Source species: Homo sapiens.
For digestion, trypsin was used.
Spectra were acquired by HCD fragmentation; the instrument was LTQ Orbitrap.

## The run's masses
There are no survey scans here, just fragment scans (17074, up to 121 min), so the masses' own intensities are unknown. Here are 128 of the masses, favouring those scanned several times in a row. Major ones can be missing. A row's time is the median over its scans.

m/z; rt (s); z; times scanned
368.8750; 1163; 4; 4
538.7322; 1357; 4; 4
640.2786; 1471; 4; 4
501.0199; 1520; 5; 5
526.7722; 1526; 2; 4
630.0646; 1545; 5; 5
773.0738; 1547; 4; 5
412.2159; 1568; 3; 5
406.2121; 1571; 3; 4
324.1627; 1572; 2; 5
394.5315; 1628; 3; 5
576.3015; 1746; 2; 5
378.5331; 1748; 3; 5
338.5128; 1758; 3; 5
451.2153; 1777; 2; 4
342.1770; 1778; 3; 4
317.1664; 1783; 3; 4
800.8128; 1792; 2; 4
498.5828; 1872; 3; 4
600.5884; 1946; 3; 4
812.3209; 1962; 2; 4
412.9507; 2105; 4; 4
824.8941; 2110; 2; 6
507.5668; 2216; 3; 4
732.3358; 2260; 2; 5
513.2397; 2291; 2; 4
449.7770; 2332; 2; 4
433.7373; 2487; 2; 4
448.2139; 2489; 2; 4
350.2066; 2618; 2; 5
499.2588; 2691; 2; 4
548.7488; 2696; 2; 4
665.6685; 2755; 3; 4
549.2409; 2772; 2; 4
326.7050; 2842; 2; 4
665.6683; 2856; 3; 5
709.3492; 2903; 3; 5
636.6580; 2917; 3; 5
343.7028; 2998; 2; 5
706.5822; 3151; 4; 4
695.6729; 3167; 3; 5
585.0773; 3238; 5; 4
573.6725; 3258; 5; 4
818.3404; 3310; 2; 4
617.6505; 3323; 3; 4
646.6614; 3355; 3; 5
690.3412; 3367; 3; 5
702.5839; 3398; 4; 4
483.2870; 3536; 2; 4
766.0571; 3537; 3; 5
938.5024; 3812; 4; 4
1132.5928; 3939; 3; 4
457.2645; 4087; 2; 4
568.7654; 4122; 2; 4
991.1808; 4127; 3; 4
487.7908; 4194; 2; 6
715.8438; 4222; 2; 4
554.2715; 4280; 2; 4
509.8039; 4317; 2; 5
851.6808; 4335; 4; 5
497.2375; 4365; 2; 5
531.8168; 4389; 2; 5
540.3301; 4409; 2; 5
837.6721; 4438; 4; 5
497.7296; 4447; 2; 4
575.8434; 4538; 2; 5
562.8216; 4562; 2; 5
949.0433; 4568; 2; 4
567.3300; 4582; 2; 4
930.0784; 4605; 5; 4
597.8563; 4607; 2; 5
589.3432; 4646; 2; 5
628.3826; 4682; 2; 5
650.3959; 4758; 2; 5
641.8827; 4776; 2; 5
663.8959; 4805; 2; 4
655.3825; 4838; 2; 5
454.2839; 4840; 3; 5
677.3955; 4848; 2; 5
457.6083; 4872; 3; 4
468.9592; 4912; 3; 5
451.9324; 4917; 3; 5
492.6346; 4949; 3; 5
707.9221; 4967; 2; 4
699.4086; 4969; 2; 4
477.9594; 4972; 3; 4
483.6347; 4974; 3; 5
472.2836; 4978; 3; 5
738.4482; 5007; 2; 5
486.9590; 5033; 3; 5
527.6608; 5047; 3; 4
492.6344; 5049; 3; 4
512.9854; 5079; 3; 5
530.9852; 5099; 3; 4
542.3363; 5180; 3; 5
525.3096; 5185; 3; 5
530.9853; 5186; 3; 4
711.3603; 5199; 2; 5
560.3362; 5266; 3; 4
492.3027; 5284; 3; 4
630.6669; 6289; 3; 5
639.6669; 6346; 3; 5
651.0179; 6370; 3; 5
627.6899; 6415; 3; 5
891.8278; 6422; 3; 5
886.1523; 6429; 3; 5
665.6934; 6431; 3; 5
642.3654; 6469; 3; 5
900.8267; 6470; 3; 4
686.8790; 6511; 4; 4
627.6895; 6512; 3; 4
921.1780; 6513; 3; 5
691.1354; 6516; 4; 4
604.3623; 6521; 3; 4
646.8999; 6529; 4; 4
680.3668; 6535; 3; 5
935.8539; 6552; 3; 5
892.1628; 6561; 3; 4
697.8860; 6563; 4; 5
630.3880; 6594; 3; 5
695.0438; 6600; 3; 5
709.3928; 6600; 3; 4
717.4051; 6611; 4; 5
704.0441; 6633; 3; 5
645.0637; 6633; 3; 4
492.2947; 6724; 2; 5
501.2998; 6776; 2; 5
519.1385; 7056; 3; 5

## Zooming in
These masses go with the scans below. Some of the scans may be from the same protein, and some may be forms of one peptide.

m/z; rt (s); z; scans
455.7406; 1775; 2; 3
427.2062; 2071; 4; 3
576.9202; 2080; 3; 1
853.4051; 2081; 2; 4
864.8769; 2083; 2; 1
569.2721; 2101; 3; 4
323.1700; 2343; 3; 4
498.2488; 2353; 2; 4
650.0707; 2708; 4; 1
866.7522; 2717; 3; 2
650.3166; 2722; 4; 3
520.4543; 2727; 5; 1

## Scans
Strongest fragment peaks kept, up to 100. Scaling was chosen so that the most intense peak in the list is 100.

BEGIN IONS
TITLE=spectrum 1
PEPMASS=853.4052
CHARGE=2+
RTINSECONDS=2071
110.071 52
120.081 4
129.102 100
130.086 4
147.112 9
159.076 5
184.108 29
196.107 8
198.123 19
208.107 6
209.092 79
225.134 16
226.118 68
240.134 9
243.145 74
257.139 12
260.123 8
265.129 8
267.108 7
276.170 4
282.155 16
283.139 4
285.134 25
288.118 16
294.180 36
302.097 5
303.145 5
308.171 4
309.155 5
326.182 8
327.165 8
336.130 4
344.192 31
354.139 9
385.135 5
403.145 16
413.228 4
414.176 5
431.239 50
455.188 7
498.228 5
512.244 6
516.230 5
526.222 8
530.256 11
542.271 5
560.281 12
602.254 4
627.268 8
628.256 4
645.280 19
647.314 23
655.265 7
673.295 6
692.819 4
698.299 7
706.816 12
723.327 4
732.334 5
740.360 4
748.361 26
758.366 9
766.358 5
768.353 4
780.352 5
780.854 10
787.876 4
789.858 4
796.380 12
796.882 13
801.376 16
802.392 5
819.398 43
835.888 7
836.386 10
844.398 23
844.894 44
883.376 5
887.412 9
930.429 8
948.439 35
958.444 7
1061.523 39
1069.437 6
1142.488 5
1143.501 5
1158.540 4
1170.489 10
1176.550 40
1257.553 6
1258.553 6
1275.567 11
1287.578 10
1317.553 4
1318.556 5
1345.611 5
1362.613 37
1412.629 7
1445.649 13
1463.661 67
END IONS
Sequences that fit:
1. NKTE[Carbamidomethyl]DLEATSEHFK (medium, 75%)
From: Vesicle-associated membrane protein 8 (VAMP8, Q9BV40), if the peptide is right
Identified fragments:
147.112 y1
294.180 y2
431.239 y3
560.281 y4
647.314 y5
748.361 y6
819.398 y7
948.439 y8
1061.523 y9
1176.550 y10
1362.613 y11
1463.661 y12
732.334 y12^2+
796.380 y13^2+
243.145 b2
344.192 b3
530.256 b4
645.280 b5
758.366 b6
887.412 b7
958.444 b8
1275.567 b11
1412.629 b12
706.816 b12^2+
780.352 b13^2+
129.102 y1-H2O
130.086 y1-NH3
276.170 y2-H2O
413.228 y3-H2O
542.271 y4-H2O
930.429 y8-H2O
1158.540 y10-H2O
673.295 y11-NH3^2+
1445.649 y12-H2O
723.327 y12-H2O^2+
225.134 b2-H2O
226.118 b2-NH3
326.182 b3-H2O
327.165 b3-NH3
512.244 b4-H2O
627.268 b5-H2O
628.256 b5-NH3
740.360 b6-H2O
1257.553 b11-H2O
698.299 b12-NH3^2+
844.398 precursor-H2O^2+
844.894 precursor-NH3^2+
257.139 int HF-CO
260.123 int ATS
267.108 int EH
285.134 int HF
288.118 int TE[Carbamidomethyl]
302.097 int E[Carbamidomethyl]D
336.130 int SEH-H2O
354.139 int SEH
385.135 int TE[Carbamidomethyl]D-H2O
403.145 int TE[Carbamidomethyl]D
414.176 int EHF
455.188 int TSEH
516.230 int TE[Carbamidomethyl]DL
110.071 imm(H)
120.081 imm(F)
780.854 b13^2+ isotope
796.882 y13^2+ isotope
1258.553 b11-H2O isotope

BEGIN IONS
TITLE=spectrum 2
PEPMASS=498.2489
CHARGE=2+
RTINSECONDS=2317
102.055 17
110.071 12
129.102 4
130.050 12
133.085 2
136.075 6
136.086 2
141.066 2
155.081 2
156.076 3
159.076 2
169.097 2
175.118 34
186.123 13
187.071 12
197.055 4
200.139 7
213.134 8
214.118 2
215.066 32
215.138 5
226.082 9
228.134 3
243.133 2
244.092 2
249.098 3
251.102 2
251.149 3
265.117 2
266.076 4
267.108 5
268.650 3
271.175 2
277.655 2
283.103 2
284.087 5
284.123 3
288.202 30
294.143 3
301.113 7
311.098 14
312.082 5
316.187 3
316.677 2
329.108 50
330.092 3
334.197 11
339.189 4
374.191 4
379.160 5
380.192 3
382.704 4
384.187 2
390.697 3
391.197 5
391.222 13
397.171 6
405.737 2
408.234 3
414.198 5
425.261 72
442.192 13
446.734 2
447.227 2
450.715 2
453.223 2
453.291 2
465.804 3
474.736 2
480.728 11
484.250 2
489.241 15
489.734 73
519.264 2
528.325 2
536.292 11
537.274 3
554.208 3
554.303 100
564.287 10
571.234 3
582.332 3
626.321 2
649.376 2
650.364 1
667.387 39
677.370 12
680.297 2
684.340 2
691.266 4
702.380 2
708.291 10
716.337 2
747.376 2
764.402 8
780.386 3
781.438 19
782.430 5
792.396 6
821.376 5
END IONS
Sequences that fit:
1. [Formyl]-GENLEHLR (fairly high, 90%)
From: Vesicle-associated membrane protein 8 (VAMP8, Q9BV40)
Identified fragments:
175.118 y1
288.202 y2
425.261 y3
554.303 y4
277.655 y4^2+
667.387 y5
334.197 y5^2+
391.222 y6^2+
215.066 b2
329.108 b3
442.192 b4
571.234 b5
708.291 b6
821.376 b7
271.175 y2-NH3
408.234 y3-NH3
536.292 y4-H2O
537.274 y4-NH3
268.650 y4-H2O^2+
649.376 y5-H2O
650.364 y5-NH3
764.402 y6-NH3
382.704 y6-NH3^2+
446.734 y7-H2O^2+
447.227 y7-NH3^2+
197.055 b2-H2O
311.098 b3-H2O
312.082 b3-NH3
554.208 b5-NH3
691.266 b6-NH3
187.071 a2
301.113 a3
414.198 a4
680.297 a6
489.241 precursor-H2O^2+
489.734 precursor-NH3^2+
200.139 int NL-CO
215.138 int LE-CO
226.082 int EN-H2O
228.134 int NL
243.133 int LE
244.092 int EN
249.098 int EH-H2O
251.149 int HL
267.108 int EH
380.192 int LEH
102.055 imm(E)
110.071 imm(H)

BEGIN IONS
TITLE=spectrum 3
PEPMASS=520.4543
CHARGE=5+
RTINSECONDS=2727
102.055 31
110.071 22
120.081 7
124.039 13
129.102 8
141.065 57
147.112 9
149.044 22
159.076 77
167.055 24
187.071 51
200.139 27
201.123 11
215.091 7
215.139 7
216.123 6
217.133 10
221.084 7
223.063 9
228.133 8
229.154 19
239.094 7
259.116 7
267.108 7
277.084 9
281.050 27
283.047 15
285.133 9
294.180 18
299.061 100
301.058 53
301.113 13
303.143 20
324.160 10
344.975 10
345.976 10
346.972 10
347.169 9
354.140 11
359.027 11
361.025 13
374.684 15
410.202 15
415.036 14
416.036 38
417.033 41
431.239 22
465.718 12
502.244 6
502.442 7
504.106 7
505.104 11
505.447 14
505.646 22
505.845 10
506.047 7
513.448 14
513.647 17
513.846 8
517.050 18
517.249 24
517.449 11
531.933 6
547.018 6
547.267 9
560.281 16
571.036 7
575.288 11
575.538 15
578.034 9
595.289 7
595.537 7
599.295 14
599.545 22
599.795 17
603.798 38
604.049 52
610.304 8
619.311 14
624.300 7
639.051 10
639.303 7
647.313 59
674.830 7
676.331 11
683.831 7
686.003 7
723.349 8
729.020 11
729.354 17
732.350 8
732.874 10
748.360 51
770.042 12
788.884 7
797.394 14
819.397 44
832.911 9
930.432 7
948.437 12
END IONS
Sequences that fit:
1. GENLEHLRN[Deamidated]KTEDLEATSEHFK (medium, 75%)
2. GENLEHLR[Deamidated]NKTEDLEATSEHFK (very low, 5%)
From: Vesicle-associated membrane protein 8 (VAMP8, Q9BV40), if the peptide is right
Identified fragments (top candidate):
147.112 y1
294.180 y2
431.239 y3
216.123 y3^2+
560.281 y4
647.313 y5
324.160 y5^2+
748.360 y6
374.684 y6^2+
819.397 y7
410.202 y7^2+
948.437 y8
686.003 y17^3+
729.020 y18^3+
187.071 b2
301.113 b3
129.102 y1-H2O
930.432 y8-H2O
465.718 y8-H2O^2+
159.076 a2
517.050 precursor-NH3^5+
354.140 int SEH
102.055 imm(E)
110.071 imm(H)
120.081 imm(F)
517.249 precursor-NH3^5+ isotope
517.449 precursor-NH3^5+ 2nd isotope
729.354 y18^3+ isotope

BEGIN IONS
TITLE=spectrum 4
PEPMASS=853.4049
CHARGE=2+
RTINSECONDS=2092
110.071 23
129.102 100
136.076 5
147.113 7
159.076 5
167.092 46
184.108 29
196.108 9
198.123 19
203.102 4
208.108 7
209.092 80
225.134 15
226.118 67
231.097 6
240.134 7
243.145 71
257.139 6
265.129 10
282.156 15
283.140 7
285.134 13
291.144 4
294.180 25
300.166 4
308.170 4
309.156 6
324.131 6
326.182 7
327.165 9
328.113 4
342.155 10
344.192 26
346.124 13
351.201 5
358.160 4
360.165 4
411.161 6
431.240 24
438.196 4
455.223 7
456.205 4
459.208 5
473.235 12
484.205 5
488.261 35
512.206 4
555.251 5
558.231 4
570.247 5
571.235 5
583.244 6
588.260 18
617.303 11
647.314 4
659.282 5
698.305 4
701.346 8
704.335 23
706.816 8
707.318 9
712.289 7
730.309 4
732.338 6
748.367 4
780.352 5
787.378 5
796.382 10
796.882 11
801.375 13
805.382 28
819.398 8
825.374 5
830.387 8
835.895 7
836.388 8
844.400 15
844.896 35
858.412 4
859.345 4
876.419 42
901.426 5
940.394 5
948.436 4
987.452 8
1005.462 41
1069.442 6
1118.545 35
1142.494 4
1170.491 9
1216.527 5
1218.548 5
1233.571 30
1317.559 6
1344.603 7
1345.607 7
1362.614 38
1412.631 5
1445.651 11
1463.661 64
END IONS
Sequences that fit:
1. NKTEDLEATSEH[Carbamidomethyl]FK (medium, 65%)
2. NKTEDLEATSE[Carbamidomethyl]HFK (very low, 10%)
From: Vesicle-associated membrane protein 8 (VAMP8, Q9BV40), if the peptide is right
Identified fragments (top candidate):
147.113 y1
294.180 y2
488.261 y3
617.303 y4
704.335 y5
805.382 y6
876.419 y7
1005.462 y8
1118.545 y9
1233.571 y10
1362.614 y11
1463.661 y12
732.338 y12^2+
796.382 y13^2+
243.145 b2
344.192 b3
473.235 b4
588.260 b5
701.346 b6
830.387 b7
901.426 b8
1218.548 b11
1412.631 b12
706.816 b12^2+
780.352 b13^2+
129.102 y1-H2O
787.378 y6-H2O
858.412 y7-H2O
987.452 y8-H2O
1344.603 y11-H2O
1445.651 y12-H2O
225.134 b2-H2O
226.118 b2-NH3
326.182 b3-H2O
327.165 b3-NH3
455.223 b4-H2O
456.205 b4-NH3
570.247 b5-H2O
571.235 b5-NH3
698.305 b12-NH3^2+
844.400 precursor-H2O^2+
844.896 precursor-NH3^2+
203.102 int TE-CO
231.097 int TE
324.131 int EH[Carbamidomethyl]
328.113 int TED-H2O
342.155 int H[Carbamidomethyl]F
346.124 int TED
358.160 int EDL
411.161 int SEH[Carbamidomethyl]
459.208 int TEDL
512.206 int TSEH[Carbamidomethyl]
558.231 int SEH[Carbamidomethyl]F
110.071 imm(H)
707.318 b12^2+ isotope
796.882 y13^2+ isotope
1345.607 y11-H2O isotope

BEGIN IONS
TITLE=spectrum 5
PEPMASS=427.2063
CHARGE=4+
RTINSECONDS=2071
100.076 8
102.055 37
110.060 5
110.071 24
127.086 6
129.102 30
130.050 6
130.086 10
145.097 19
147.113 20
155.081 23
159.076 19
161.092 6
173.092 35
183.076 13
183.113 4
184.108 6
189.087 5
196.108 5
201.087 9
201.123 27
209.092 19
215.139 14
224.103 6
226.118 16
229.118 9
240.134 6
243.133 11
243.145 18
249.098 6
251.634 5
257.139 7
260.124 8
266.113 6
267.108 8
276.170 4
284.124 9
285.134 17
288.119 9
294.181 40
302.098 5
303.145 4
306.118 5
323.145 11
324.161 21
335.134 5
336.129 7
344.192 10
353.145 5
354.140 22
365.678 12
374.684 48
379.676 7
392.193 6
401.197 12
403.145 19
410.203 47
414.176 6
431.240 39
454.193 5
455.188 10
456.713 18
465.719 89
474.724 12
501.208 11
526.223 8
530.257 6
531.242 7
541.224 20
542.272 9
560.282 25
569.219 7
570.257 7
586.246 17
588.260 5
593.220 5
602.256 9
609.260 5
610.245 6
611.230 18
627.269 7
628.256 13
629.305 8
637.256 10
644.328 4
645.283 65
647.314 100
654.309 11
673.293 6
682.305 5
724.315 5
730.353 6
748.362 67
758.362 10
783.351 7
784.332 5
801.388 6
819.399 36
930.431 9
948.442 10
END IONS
Sequences that fit:
1. NKTE[Carbamidomethyl]DLEATSEHFK (medium, 65%)
2. NKTED[Carbamidomethyl]LEATSEHFK (very low, 10%)
From: Vesicle-associated membrane protein 8 (VAMP8, Q9BV40), if the peptide is right
Identified fragments (top candidate):
147.113 y1
294.181 y2
431.240 y3
560.282 y4
647.314 y5
324.161 y5^2+
748.362 y6
374.684 y6^2+
819.399 y7
410.203 y7^2+
948.442 y8
474.724 y8^2+
243.145 b2
344.192 b3
530.257 b4
645.283 b5
323.145 b5^2+
758.362 b6
129.102 y1-H2O
130.086 y1-NH3
276.170 y2-H2O
542.272 y4-H2O
629.305 y5-H2O
730.353 y6-H2O
365.678 y6-H2O^2+
801.388 y7-H2O
401.197 y7-H2O^2+
930.431 y8-H2O
465.719 y8-H2O^2+
673.293 y11-NH3^2+
226.118 b2-NH3
627.269 b5-H2O
628.256 b5-NH3
145.097 int AT-CO
155.081 int AT-H2O
161.092 int TS-CO
173.092 int AT
183.076 int EA-H2O
189.087 int TS
201.087 int EA
201.123 int DL-CO
215.139 int LE-CO
229.118 int DL
243.133 int LE
249.098 int EH-H2O
257.139 int HF-CO
260.124 int ATS
267.108 int EH
285.134 int HF
288.119 int TE[Carbamidomethyl]
302.098 int E[Carbamidomethyl]D
336.129 int SEH-H2O
354.140 int SEH
403.145 int TE[Carbamidomethyl]D
414.176 int EHF
455.188 int TSEH
501.208 int SEHF
531.242 int KTE[Carbamidomethyl]D
102.055 imm(E)
110.071 imm(H)

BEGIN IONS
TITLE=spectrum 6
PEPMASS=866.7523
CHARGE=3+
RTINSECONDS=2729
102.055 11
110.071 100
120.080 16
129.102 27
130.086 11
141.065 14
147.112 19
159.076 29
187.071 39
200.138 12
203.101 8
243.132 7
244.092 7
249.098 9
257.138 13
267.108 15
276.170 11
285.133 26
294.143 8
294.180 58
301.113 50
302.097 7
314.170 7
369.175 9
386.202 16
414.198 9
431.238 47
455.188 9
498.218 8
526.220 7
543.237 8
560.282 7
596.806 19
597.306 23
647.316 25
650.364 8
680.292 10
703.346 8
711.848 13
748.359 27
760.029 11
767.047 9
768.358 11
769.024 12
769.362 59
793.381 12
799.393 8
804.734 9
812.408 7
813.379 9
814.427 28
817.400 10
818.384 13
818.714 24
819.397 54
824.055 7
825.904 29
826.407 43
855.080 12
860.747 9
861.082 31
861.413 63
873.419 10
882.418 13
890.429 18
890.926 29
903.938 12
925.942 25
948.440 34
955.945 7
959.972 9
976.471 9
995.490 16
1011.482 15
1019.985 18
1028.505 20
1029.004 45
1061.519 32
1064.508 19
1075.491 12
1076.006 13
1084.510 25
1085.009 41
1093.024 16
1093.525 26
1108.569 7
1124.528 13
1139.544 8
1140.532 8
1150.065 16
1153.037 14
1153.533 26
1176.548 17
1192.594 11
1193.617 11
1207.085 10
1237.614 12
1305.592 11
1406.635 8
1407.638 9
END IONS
Sequences that fit:
1. GENLEHLRN[Deamidated]KTEDLEATSEHFK (high, 98%)
From: Vesicle-associated membrane protein 8 (VAMP8, Q9BV40)
Identified fragments:
147.112 y1
294.180 y2
431.238 y3
560.282 y4
647.316 y5
748.359 y6
819.397 y7
948.440 y8
1061.519 y9
1176.548 y10
1305.592 y11
1406.635 y12
959.972 y16^2+
1028.505 y17^2+
1093.024 y18^2+
804.734 y20^3+
187.071 b2
301.113 b3
414.198 b4
543.237 b5
680.292 b6
793.381 b7
1064.508 b9
1192.594 b10
596.806 b10^2+
711.848 b12^2+
769.362 b13^2+
825.904 b14^2+
890.429 b15^2+
925.942 b16^2+
976.471 b17^2+
1019.985 b18^2+
1084.510 b19^2+
1153.037 b20^2+
129.102 y1-H2O
130.086 y1-NH3
276.170 y2-H2O
703.346 b12-NH3^2+
817.400 b14-NH3^2+
1011.482 b18-NH3^2+
1075.491 b19-H2O^2+
159.076 a2
386.202 a4
860.747 precursor-H2O^3+
861.082 precursor-NH3^3+
243.132 int LE
244.092 int EN
249.098 int EH-H2O
257.138 int HF-CO
267.108 int EH
285.133 int HF
314.170 int LEA
455.188 int TSEH
102.055 imm(E)
110.071 imm(H)
120.080 imm(F)
597.306 b10^2+ isotope
826.407 b14^2+ isotope
861.413 precursor-NH3^3+ isotope
890.926 b15^2+ isotope
1029.004 y17^2+ isotope
1085.009 b19^2+ isotope
1093.525 y18^2+ isotope
1153.533 b20^2+ isotope
1407.638 y12 isotope

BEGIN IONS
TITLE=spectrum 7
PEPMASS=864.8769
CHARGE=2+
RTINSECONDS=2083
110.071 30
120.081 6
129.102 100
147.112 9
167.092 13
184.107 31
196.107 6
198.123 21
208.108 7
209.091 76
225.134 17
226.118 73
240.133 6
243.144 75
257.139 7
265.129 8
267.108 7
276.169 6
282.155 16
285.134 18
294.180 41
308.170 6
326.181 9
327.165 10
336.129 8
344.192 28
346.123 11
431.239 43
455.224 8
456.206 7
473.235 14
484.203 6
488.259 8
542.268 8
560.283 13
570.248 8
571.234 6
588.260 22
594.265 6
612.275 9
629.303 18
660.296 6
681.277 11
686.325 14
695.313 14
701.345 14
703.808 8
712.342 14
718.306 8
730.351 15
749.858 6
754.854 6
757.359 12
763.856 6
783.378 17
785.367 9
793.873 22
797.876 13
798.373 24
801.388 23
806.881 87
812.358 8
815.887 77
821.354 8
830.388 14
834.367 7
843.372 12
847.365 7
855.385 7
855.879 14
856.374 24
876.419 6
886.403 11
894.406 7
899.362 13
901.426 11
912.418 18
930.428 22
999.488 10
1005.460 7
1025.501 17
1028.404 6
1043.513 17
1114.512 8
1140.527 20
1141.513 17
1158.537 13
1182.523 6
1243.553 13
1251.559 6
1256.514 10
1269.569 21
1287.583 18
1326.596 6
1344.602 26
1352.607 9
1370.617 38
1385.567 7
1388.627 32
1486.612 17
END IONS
Relative to scan 6, this peptide measures about 869.50 Da lighter. Shared peaks include scan 6's y1, y2, y3 and y4.
Sequences that fit:
1. NKTEDLEATS[Phospho]EHFK (high, 98%)
From: Vesicle-associated membrane protein 8 (VAMP8, Q9BV40)
Identified fragments:
147.112 y1
294.180 y2
431.239 y3
560.283 y4
899.362 y7
1028.404 y8
1256.514 y10
1385.567 y11
1486.612 y12
243.144 b2
344.192 b3
473.235 b4
588.260 b5
701.345 b6
830.388 b7
901.426 b8
129.102 y1-H2O
276.169 y2-H2O
542.268 y4-H2O
629.303 y5-H3PO4
730.351 y6-H3PO4
801.388 y7-H3PO4
930.428 y8-H3PO4
1043.513 y9-H3PO4
1158.537 y10-H3PO4
1287.583 y11-H3PO4
1388.627 y12-H3PO4
225.134 b2-H2O
226.118 b2-NH3
326.181 b3-H2O
327.165 b3-NH3
455.224 b4-H2O
456.206 b4-NH3
570.248 b5-H2O
571.234 b5-NH3
815.887 precursor-H3PO4^2+
257.139 int HF-CO
267.108 int EH
285.134 int HF
346.123 int TED
110.071 imm(H)
120.081 imm(F)

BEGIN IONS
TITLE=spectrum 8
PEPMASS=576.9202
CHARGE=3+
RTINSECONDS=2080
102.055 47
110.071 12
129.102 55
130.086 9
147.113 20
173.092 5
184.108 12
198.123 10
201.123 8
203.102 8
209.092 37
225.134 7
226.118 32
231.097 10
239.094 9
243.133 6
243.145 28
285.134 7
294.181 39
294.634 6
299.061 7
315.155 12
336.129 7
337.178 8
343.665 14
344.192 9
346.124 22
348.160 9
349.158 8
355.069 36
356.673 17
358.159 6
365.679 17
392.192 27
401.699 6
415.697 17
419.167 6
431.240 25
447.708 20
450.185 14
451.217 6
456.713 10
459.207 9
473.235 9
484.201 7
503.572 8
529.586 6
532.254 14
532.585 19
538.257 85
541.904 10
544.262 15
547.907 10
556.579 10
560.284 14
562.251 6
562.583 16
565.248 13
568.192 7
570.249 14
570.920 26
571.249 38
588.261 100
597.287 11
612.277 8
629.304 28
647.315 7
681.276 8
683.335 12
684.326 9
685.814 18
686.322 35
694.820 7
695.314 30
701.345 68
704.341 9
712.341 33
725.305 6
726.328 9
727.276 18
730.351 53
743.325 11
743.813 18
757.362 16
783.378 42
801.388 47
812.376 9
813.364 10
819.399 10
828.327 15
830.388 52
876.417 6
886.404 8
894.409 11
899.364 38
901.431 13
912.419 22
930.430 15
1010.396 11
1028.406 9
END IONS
The same neutral mass as scan 7, in a different charge state and at about the same time. Shared peaks include that scan's b7, b8, y1, y2, y3, y4, y7 and y8.
Sequences that fit:
1. NKTEDLEATS[Phospho]EHFK (high, 98%)
From: Vesicle-associated membrane protein 8 (VAMP8, Q9BV40)
Identified fragments:
147.113 y1
294.181 y2
431.240 y3
560.284 y4
727.276 y5
828.327 y6
899.364 y7
450.185 y7^2+
1028.406 y8
571.249 y9^2+
743.813 y12^2+
243.145 b2
344.192 b3
473.235 b4
588.261 b5
294.634 b5^2+
701.345 b6
830.388 b7
415.697 b7^2+
901.431 b8
451.217 b8^2+
129.102 y1-H2O
130.086 y1-NH3
629.304 y5-H3PO4
315.155 y5-H3PO4^2+
730.351 y6-H3PO4
365.679 y6-H3PO4^2+
801.388 y7-H3PO4
930.430 y8-H3PO4
1010.396 y8-H2O
694.820 y12-H3PO4^2+
225.134 b2-H2O
226.118 b2-NH3
570.249 b5-H2O
683.335 b6-H2O
812.376 b7-H2O
813.364 b7-NH3
544.262 precursor-H3PO4^3+
570.920 precursor-H2O^3+
173.092 int AT
203.102 int TE-CO
231.097 int TE
243.133 int LE
285.134 int HF
346.124 int TED
358.159 int EDL
459.207 int TEDL
102.055 imm(E)
110.071 imm(H)

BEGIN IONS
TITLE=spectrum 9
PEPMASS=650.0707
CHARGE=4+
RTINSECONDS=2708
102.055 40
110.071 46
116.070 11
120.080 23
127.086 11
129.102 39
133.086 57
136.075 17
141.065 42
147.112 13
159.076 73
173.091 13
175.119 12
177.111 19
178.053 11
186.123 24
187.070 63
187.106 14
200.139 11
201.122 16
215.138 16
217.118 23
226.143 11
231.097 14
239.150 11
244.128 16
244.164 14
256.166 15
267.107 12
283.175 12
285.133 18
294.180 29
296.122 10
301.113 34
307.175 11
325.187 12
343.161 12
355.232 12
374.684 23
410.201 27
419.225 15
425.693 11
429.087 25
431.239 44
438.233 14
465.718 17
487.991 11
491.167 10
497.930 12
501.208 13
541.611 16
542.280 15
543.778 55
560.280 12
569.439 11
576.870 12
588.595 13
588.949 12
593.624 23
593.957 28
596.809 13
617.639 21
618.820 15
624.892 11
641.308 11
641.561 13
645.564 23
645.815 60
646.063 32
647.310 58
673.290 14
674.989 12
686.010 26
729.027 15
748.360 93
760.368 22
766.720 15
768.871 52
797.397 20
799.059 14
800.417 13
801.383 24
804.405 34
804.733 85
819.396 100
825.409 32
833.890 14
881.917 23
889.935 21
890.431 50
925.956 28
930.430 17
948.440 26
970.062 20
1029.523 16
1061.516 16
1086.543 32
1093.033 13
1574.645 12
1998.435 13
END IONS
Against scan 6, this peptide measures about 0.98 Da lighter. Recurring here: that scan's y2, y3, y4, y5, y6, y7, y8 and y9. Moved by the same mass, divided by the ion's charge: that scan's b13^2+ to 768.871, b14^2+ to 825.409, b15^2+ to 889.935, y20^3+ to 804.405.
Sequences that fit:
1. GENLEHLRNKTEDLEATSEHFK (high, 99%)
From: Vesicle-associated membrane protein 8 (VAMP8, Q9BV40)
Identified fragments:
147.112 y1
294.180 y2
431.239 y3
560.280 y4
647.310 y5
748.360 y6
374.684 y6^2+
819.396 y7
410.201 y7^2+
948.440 y8
1061.516 y9
804.405 y20^3+
187.070 b2
301.113 b3
768.871 b13^2+
825.409 b14^2+
889.935 b15^2+
593.624 b15^3+
129.102 y1-H2O
801.383 y7-H2O
930.430 y8-H2O
465.718 y8-H2O^2+
159.076 a2
645.564 precursor-H2O^4+
645.815 precursor-NH3^4+
173.091 int AT
231.097 int TE
267.107 int EH
285.133 int HF
501.208 int SEHF
102.055 imm(E)
110.071 imm(H)
120.080 imm(F)
593.957 b15^3+ isotope
646.063 precursor-NH3^4+ isotope
804.733 y20^3+ isotope

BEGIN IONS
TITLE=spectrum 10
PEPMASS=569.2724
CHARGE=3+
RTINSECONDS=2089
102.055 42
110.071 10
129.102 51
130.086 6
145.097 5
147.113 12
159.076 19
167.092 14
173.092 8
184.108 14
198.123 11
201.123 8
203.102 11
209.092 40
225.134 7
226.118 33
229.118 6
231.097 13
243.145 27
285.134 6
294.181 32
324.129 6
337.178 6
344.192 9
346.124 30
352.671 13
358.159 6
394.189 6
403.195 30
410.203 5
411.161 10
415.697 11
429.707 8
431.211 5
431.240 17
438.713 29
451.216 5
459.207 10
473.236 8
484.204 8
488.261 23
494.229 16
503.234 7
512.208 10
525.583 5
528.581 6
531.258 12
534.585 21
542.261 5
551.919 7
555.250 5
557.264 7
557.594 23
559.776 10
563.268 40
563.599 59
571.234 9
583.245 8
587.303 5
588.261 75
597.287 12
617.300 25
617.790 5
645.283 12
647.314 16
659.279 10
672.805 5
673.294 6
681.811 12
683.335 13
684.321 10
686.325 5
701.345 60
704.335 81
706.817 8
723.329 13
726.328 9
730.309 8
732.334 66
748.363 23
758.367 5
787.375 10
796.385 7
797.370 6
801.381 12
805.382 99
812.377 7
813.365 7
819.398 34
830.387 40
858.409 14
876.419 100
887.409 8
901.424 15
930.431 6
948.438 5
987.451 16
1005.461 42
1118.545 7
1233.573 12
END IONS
Sequences that fit:
1. NKTEDLEATSE[Carbamidomethyl]HFK (low, 40%)
2. NKTEDLEATSEH[Carbamidomethyl]FK (very low, 30%)
From: Vesicle-associated membrane protein 8 (VAMP8, Q9BV40), if the peptide is right
Identified fragments (top candidate):
147.113 y1
294.181 y2
431.240 y3
617.300 y4
704.335 y5
352.671 y5^2+
805.382 y6
403.195 y6^2+
876.419 y7
438.713 y7^2+
1005.461 y8
503.234 y8^2+
1118.545 y9
559.776 y9^2+
1233.573 y10
681.811 y11^2+
732.334 y12^2+
796.385 y13^2+
531.258 y13^3+
243.145 b2
344.192 b3
473.236 b4
588.261 b5
701.345 b6
830.387 b7
415.697 b7^2+
901.424 b8
451.216 b8^2+
706.817 b12^2+
129.102 y1-H2O
130.086 y1-NH3
686.325 y5-H2O
787.375 y6-H2O
394.189 y6-H2O^2+
858.409 y7-H2O
429.707 y7-H2O^2+
987.451 y8-H2O
494.229 y8-H2O^2+
672.805 y11-H2O^2+
673.294 y11-NH3^2+
723.329 y12-H2O^2+
225.134 b2-H2O
226.118 b2-NH3
571.234 b5-NH3
683.335 b6-H2O
684.321 b6-NH3
812.377 b7-H2O
813.365 b7-NH3
563.268 precursor-H2O^3+
563.599 precursor-NH3^3+
145.097 int AT-CO
173.092 int AT
201.123 int DL-CO
203.102 int TE-CO
229.118 int DL
231.097 int TE
285.134 int HF
324.129 int E[Carbamidomethyl]H
346.124 int TED
358.159 int EDL
411.161 int SE[Carbamidomethyl]H
459.207 int TEDL
512.208 int TSE[Carbamidomethyl]H
102.055 imm(E)
110.071 imm(H)

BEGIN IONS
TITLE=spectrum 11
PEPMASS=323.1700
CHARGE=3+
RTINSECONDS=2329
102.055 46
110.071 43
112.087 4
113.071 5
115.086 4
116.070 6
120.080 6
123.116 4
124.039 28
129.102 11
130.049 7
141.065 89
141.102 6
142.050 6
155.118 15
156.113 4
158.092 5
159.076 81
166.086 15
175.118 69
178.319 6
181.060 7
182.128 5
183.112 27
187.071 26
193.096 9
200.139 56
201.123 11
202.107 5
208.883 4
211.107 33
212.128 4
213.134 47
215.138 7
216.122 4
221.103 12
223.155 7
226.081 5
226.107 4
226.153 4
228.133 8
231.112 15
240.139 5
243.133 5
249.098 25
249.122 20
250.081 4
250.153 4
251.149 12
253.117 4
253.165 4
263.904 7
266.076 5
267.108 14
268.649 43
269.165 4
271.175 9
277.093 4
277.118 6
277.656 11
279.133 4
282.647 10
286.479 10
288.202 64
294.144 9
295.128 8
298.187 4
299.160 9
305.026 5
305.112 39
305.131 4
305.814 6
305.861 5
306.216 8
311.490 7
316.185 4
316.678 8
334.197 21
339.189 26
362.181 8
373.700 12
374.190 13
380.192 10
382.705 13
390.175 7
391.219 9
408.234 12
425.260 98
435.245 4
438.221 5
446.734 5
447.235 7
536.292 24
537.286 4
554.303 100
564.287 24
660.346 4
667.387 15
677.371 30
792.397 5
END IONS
Compared with scan 2, the neutral mass is about 28.00 Da lighter. Recurring here: scan 2's y1, y2, y3, y4, y4^2+, y5, y5^2+ and y6^2+. Moved by the same mass: scan 2's b2 to 187.071.
Sequences that fit:
1. GENLEHLR (high, 99%)
From: Vesicle-associated membrane protein 8 (VAMP8, Q9BV40)
Identified fragments:
175.118 y1
288.202 y2
425.260 y3
213.134 y3^2+
554.303 y4
277.656 y4^2+
667.387 y5
334.197 y5^2+
391.219 y6^2+
187.071 b2
158.092 y1-NH3
271.175 y2-NH3
408.234 y3-NH3
536.292 y4-H2O
268.649 y4-H2O^2+
382.705 y6-NH3^2+
446.734 y7-H2O^2+
159.076 a2
200.139 int NL-CO
215.138 int LE-CO
223.155 int HL-CO
228.133 int NL
243.133 int LE
249.098 int EH-H2O
251.149 int HL
267.108 int EH
362.181 int LEH-H2O
380.192 int LEH
102.055 imm(E)
110.071 imm(H)
112.087 imm(R-NH3)

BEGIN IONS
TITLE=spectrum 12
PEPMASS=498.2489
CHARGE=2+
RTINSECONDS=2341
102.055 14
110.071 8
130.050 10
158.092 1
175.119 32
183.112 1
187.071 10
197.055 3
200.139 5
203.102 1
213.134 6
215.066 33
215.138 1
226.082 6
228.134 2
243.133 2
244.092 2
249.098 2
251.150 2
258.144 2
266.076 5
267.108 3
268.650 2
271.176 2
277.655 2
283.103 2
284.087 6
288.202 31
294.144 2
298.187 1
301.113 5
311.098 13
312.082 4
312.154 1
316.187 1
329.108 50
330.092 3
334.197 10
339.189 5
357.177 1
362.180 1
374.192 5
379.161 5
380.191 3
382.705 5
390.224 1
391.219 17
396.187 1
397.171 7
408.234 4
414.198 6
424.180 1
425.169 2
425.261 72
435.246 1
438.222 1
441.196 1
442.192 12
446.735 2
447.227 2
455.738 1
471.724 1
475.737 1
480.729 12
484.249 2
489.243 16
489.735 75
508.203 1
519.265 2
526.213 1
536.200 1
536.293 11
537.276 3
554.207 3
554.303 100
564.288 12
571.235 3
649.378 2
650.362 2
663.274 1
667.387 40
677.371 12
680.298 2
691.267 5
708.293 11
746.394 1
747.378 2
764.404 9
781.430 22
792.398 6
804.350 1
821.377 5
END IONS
The same precursor as scan 2 and at about the same time. The peaks in common include scan 2's y1, y2, y3, y4, y4^2+, y5, y5^2+ and y6^2+.
Sequences that fit:
1. [Formyl]-GENLEHLR (fairly high, 90%)
From: Vesicle-associated membrane protein 8 (VAMP8, Q9BV40)
Identified fragments:
175.119 y1
288.202 y2
425.261 y3
554.303 y4
277.655 y4^2+
667.387 y5
334.197 y5^2+
781.430 y6
391.219 y6^2+
455.738 y7^2+
215.066 b2
329.108 b3
442.192 b4
571.235 b5
708.293 b6
821.377 b7
158.092 y1-NH3
271.176 y2-NH3
408.234 y3-NH3
536.293 y4-H2O
537.276 y4-NH3
268.650 y4-H2O^2+
649.378 y5-H2O
650.362 y5-NH3
764.404 y6-NH3
382.705 y6-NH3^2+
446.735 y7-H2O^2+
447.227 y7-NH3^2+
197.055 b2-H2O
311.098 b3-H2O
312.082 b3-NH3
424.180 b4-H2O
425.169 b4-NH3
554.207 b5-NH3
691.267 b6-NH3
804.350 b7-NH3
187.071 a2
301.113 a3
414.198 a4
680.298 a6
489.243 precursor-H2O^2+
489.735 precursor-NH3^2+
200.139 int NL-CO
215.138 int LE-CO
226.082 int EN-H2O
228.134 int NL
243.133 int LE
244.092 int EN
249.098 int EH-H2O
251.150 int HL
267.108 int EH
357.177 int ENL
362.180 int LEH-H2O
380.191 int LEH
102.055 imm(E)
110.071 imm(H)

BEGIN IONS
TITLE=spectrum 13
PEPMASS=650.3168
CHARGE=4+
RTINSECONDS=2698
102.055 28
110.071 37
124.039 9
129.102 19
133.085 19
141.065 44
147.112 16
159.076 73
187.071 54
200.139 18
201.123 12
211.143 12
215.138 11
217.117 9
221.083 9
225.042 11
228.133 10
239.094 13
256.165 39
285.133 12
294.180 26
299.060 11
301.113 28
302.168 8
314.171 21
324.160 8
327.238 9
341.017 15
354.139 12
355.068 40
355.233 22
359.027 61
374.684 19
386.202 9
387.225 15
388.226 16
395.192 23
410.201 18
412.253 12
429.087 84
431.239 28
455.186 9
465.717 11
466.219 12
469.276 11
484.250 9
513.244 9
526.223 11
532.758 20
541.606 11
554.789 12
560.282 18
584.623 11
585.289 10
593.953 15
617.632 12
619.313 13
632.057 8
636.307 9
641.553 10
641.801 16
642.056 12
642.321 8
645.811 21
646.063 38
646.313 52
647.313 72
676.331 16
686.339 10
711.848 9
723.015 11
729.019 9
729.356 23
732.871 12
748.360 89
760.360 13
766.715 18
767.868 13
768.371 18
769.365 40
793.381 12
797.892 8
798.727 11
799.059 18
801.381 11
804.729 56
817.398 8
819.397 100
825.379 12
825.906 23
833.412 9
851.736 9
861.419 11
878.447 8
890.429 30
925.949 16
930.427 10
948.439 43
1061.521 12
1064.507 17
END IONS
Same neutral mass as scan 6, at another charge. Recurring here: scan 6's y3, y4, y5, y6, y7, y8, y9 and y20^3+.
Sequences that fit:
1. GENLEHLRN[Deamidated]KTEDLEATSEHFK (fairly high, 95%)
From: Vesicle-associated membrane protein 8 (VAMP8, Q9BV40)
Identified fragments:
147.112 y1
294.180 y2
431.239 y3
560.282 y4
647.313 y5
324.160 y5^2+
748.360 y6
374.684 y6^2+
819.397 y7
410.201 y7^2+
948.439 y8
1061.521 y9
767.868 y13^2+
825.379 y14^2+
729.019 y18^3+
766.715 y19^3+
804.729 y20^3+
187.071 b2
301.113 b3
793.381 b7
1064.507 b9
532.758 b9^2+
711.848 b12^2+
769.365 b13^2+
513.244 b13^3+
825.906 b14^2+
890.429 b15^2+
593.953 b15^3+
925.949 b16^2+
617.632 b16^3+
129.102 y1-H2O
801.381 y7-H2O
930.427 y8-H2O
465.717 y8-H2O^2+
760.360 b13-H2O^2+
817.398 b14-NH3^2+
159.076 a2
645.811 precursor-H2O^4+
646.063 precursor-NH3^4+
200.139 int NL-CO
228.133 int NL
285.133 int HF
314.171 int LEA
354.139 int SEH
455.186 int TSEH
102.055 imm(E)
110.071 imm(H)
466.219 y8-H2O^2+ isotope
646.313 precursor-NH3^4+ isotope
729.356 y18^3+ isotope
768.371 y13^2+ isotope

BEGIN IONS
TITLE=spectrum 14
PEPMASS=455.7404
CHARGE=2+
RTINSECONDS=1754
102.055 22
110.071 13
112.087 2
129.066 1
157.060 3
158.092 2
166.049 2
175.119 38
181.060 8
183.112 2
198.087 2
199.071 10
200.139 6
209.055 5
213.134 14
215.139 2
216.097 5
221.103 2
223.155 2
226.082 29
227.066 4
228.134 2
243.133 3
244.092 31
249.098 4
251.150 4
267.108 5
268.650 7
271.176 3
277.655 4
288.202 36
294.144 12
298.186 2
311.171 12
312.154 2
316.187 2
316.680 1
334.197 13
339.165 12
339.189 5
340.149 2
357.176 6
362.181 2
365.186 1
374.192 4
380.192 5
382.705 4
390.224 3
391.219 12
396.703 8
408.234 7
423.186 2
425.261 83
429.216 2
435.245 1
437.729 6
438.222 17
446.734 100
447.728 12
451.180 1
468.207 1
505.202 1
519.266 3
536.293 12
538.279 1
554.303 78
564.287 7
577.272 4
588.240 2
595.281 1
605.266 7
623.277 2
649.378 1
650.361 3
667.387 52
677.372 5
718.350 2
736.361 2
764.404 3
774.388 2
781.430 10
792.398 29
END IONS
Compared with scan 11, the neutral mass is about 57.02 Da lighter. The peaks in common include that scan's y1, y2, y3, y4, y4^2+, y5, y5^2+ and y6^2+.
Sequences that fit:
1. ENLEHLR (high, 99%)
From: Vesicle-associated membrane protein 8 (VAMP8, Q9BV40)
Identified fragments:
175.119 y1
288.202 y2
425.261 y3
554.303 y4
277.655 y4^2+
667.387 y5
334.197 y5^2+
781.430 y6
391.219 y6^2+
244.092 b2
357.176 b3
623.277 b5
736.361 b6
158.092 y1-NH3
271.176 y2-NH3
408.234 y3-NH3
536.293 y4-H2O
268.650 y4-H2O^2+
649.378 y5-H2O
650.361 y5-NH3
764.404 y6-NH3
382.705 y6-NH3^2+
226.082 b2-H2O
227.066 b2-NH3
339.165 b3-H2O
340.149 b3-NH3
468.207 b4-H2O
605.266 b5-H2O
718.350 b6-H2O
102.055 a1
216.097 a2
595.281 a5
446.734 precursor-H2O^2+
200.139 int NL-CO
215.139 int LE-CO
223.155 int HL-CO
228.134 int NL
243.133 int LE
249.098 int EH-H2O
251.150 int HL
267.108 int EH
362.181 int LEH-H2O
380.192 int LEH
110.071 imm(H)
112.087 imm(R-NH3)

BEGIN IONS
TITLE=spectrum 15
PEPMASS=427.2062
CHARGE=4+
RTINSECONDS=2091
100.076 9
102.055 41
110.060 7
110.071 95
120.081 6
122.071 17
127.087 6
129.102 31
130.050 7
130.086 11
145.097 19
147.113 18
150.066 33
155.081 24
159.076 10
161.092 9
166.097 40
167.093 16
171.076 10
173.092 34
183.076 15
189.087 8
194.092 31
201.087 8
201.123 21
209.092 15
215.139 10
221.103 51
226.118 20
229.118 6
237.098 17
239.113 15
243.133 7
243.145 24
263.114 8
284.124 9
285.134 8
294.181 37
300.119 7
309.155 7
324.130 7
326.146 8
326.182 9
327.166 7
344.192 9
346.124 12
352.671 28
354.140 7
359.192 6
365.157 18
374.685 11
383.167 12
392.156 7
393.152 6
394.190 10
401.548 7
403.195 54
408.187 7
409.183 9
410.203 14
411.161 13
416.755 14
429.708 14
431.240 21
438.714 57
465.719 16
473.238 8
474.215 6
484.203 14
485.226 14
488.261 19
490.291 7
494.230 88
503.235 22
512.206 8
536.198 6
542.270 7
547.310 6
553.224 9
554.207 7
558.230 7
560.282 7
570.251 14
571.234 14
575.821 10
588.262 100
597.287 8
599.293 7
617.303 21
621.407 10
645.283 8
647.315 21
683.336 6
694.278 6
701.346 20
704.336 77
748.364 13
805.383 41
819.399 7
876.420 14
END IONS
Sequences that fit:
1. NKTEDLEATSE[Carbamidomethyl]HFK (low, 45%)
2. NKTEDLEATSEH[Carbamidomethyl]FK (very low, 30%)
From: Vesicle-associated membrane protein 8 (VAMP8, Q9BV40), if the peptide is right
Identified fragments (top candidate):
147.113 y1
294.181 y2
431.240 y3
617.303 y4
309.155 y4^2+
704.336 y5
352.671 y5^2+
805.383 y6
403.195 y6^2+
876.420 y7
438.714 y7^2+
503.235 y8^2+
243.145 b2
344.192 b3
473.238 b4
588.262 b5
701.346 b6
129.102 y1-H2O
130.086 y1-NH3
599.293 y4-H2O
394.190 y6-H2O^2+
429.708 y7-H2O^2+
494.230 y8-H2O^2+
226.118 b2-NH3
326.182 b3-H2O
327.166 b3-NH3
570.251 b5-H2O
571.234 b5-NH3
683.336 b6-H2O
145.097 int AT-CO
155.081 int AT-H2O
161.092 int TS-CO
171.076 int TS-H2O
173.092 int AT
183.076 int EA-H2O
189.087 int TS
201.087 int EA
201.123 int DL-CO
215.139 int LE-CO
229.118 int DL
243.133 int LE
285.134 int HF
324.130 int E[Carbamidomethyl]H
346.124 int TED
359.192 int KTE
393.152 int SE[Carbamidomethyl]H-H2O
411.161 int SE[Carbamidomethyl]H
474.215 int KTED
512.206 int TSE[Carbamidomethyl]H
558.230 int SE[Carbamidomethyl]HF
102.055 imm(E)
110.071 imm(H)
120.081 imm(F)

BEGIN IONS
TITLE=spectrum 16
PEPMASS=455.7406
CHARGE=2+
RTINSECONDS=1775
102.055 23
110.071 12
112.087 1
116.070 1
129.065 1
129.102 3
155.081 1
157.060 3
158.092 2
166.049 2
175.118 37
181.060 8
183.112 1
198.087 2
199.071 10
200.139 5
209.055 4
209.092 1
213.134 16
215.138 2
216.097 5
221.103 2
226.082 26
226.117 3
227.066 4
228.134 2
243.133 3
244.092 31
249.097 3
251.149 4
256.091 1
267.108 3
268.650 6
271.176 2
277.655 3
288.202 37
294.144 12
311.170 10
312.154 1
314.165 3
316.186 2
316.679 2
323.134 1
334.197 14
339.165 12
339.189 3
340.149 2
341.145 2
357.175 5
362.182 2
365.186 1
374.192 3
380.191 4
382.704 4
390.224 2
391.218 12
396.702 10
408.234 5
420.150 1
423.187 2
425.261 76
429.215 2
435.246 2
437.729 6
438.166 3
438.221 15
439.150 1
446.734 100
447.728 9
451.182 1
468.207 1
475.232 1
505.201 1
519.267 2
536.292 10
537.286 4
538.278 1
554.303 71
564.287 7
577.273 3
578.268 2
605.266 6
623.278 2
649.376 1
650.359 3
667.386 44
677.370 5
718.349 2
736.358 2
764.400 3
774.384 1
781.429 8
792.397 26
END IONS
The same precursor as scan 14 and at about the same time. The peaks in common include scan 14's y2, y3, y4, y4^2+, y5, y5^2+, y6 and y6^2+.
Sequences that fit:
1. ENLEHLR (high, 99%)
From: Vesicle-associated membrane protein 8 (VAMP8, Q9BV40)
Identified fragments:
175.118 y1
288.202 y2
425.261 y3
554.303 y4
277.655 y4^2+
667.386 y5
334.197 y5^2+
781.429 y6
391.218 y6^2+
244.092 b2
357.175 b3
623.278 b5
736.358 b6
158.092 y1-NH3
271.176 y2-NH3
408.234 y3-NH3
536.292 y4-H2O
268.650 y4-H2O^2+
649.376 y5-H2O
650.359 y5-NH3
764.400 y6-NH3
382.704 y6-NH3^2+
226.082 b2-H2O
227.066 b2-NH3
339.165 b3-H2O
340.149 b3-NH3
468.207 b4-H2O
605.266 b5-H2O
718.349 b6-H2O
102.055 a1
216.097 a2
446.734 precursor-H2O^2+
200.139 int NL-CO
215.138 int LE-CO
228.134 int NL
243.133 int LE
249.097 int EH-H2O
251.149 int HL
267.108 int EH
362.182 int LEH-H2O
380.191 int LEH
110.071 imm(H)
112.087 imm(R-NH3)

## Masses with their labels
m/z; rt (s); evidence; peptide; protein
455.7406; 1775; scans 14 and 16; ENLEHLR; VAMP8
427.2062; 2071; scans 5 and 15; NKTE[Carbamidomethyl]DLEATSEHFK (uncertain); VAMP8, if the peptide is right
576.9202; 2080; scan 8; NKTEDLEATS[Phospho]EHFK; VAMP8
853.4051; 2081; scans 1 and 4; NKTE[Carbamidomethyl]DLEATSEHFK (uncertain); VAMP8, if the peptide is right
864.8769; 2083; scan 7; NKTEDLEATS[Phospho]EHFK; VAMP8
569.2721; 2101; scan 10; NKTEDLEATSE[Carbamidomethyl]HFK (only a guess); VAMP8, if the peptide is right
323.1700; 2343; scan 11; GENLEHLR; VAMP8
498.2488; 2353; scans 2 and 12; [Formyl]-GENLEHLR; VAMP8
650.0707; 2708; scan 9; GENLEHLRNKTEDLEATSEHFK; VAMP8
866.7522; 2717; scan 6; GENLEHLRN[Deamidated]KTEDLEATSEHFK; VAMP8
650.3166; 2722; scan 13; GENLEHLRN[Deamidated]KTEDLEATSEHFK; VAMP8
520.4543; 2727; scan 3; GENLEHLRN[Deamidated]KTEDLEATSEHFK (uncertain); VAMP8, if the peptide is right

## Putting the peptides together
- Scans 2, 6, 7, 8, 9, 11, 12, 13, 14 and 16: 4 peptides of Vesicle-associated membrane protein 8 (VAMP8, Q9BV40). These scans cover residues 38-59 of its 100 residues. Scans 1, 3, 4, 5, 10 and 15 may belong here too.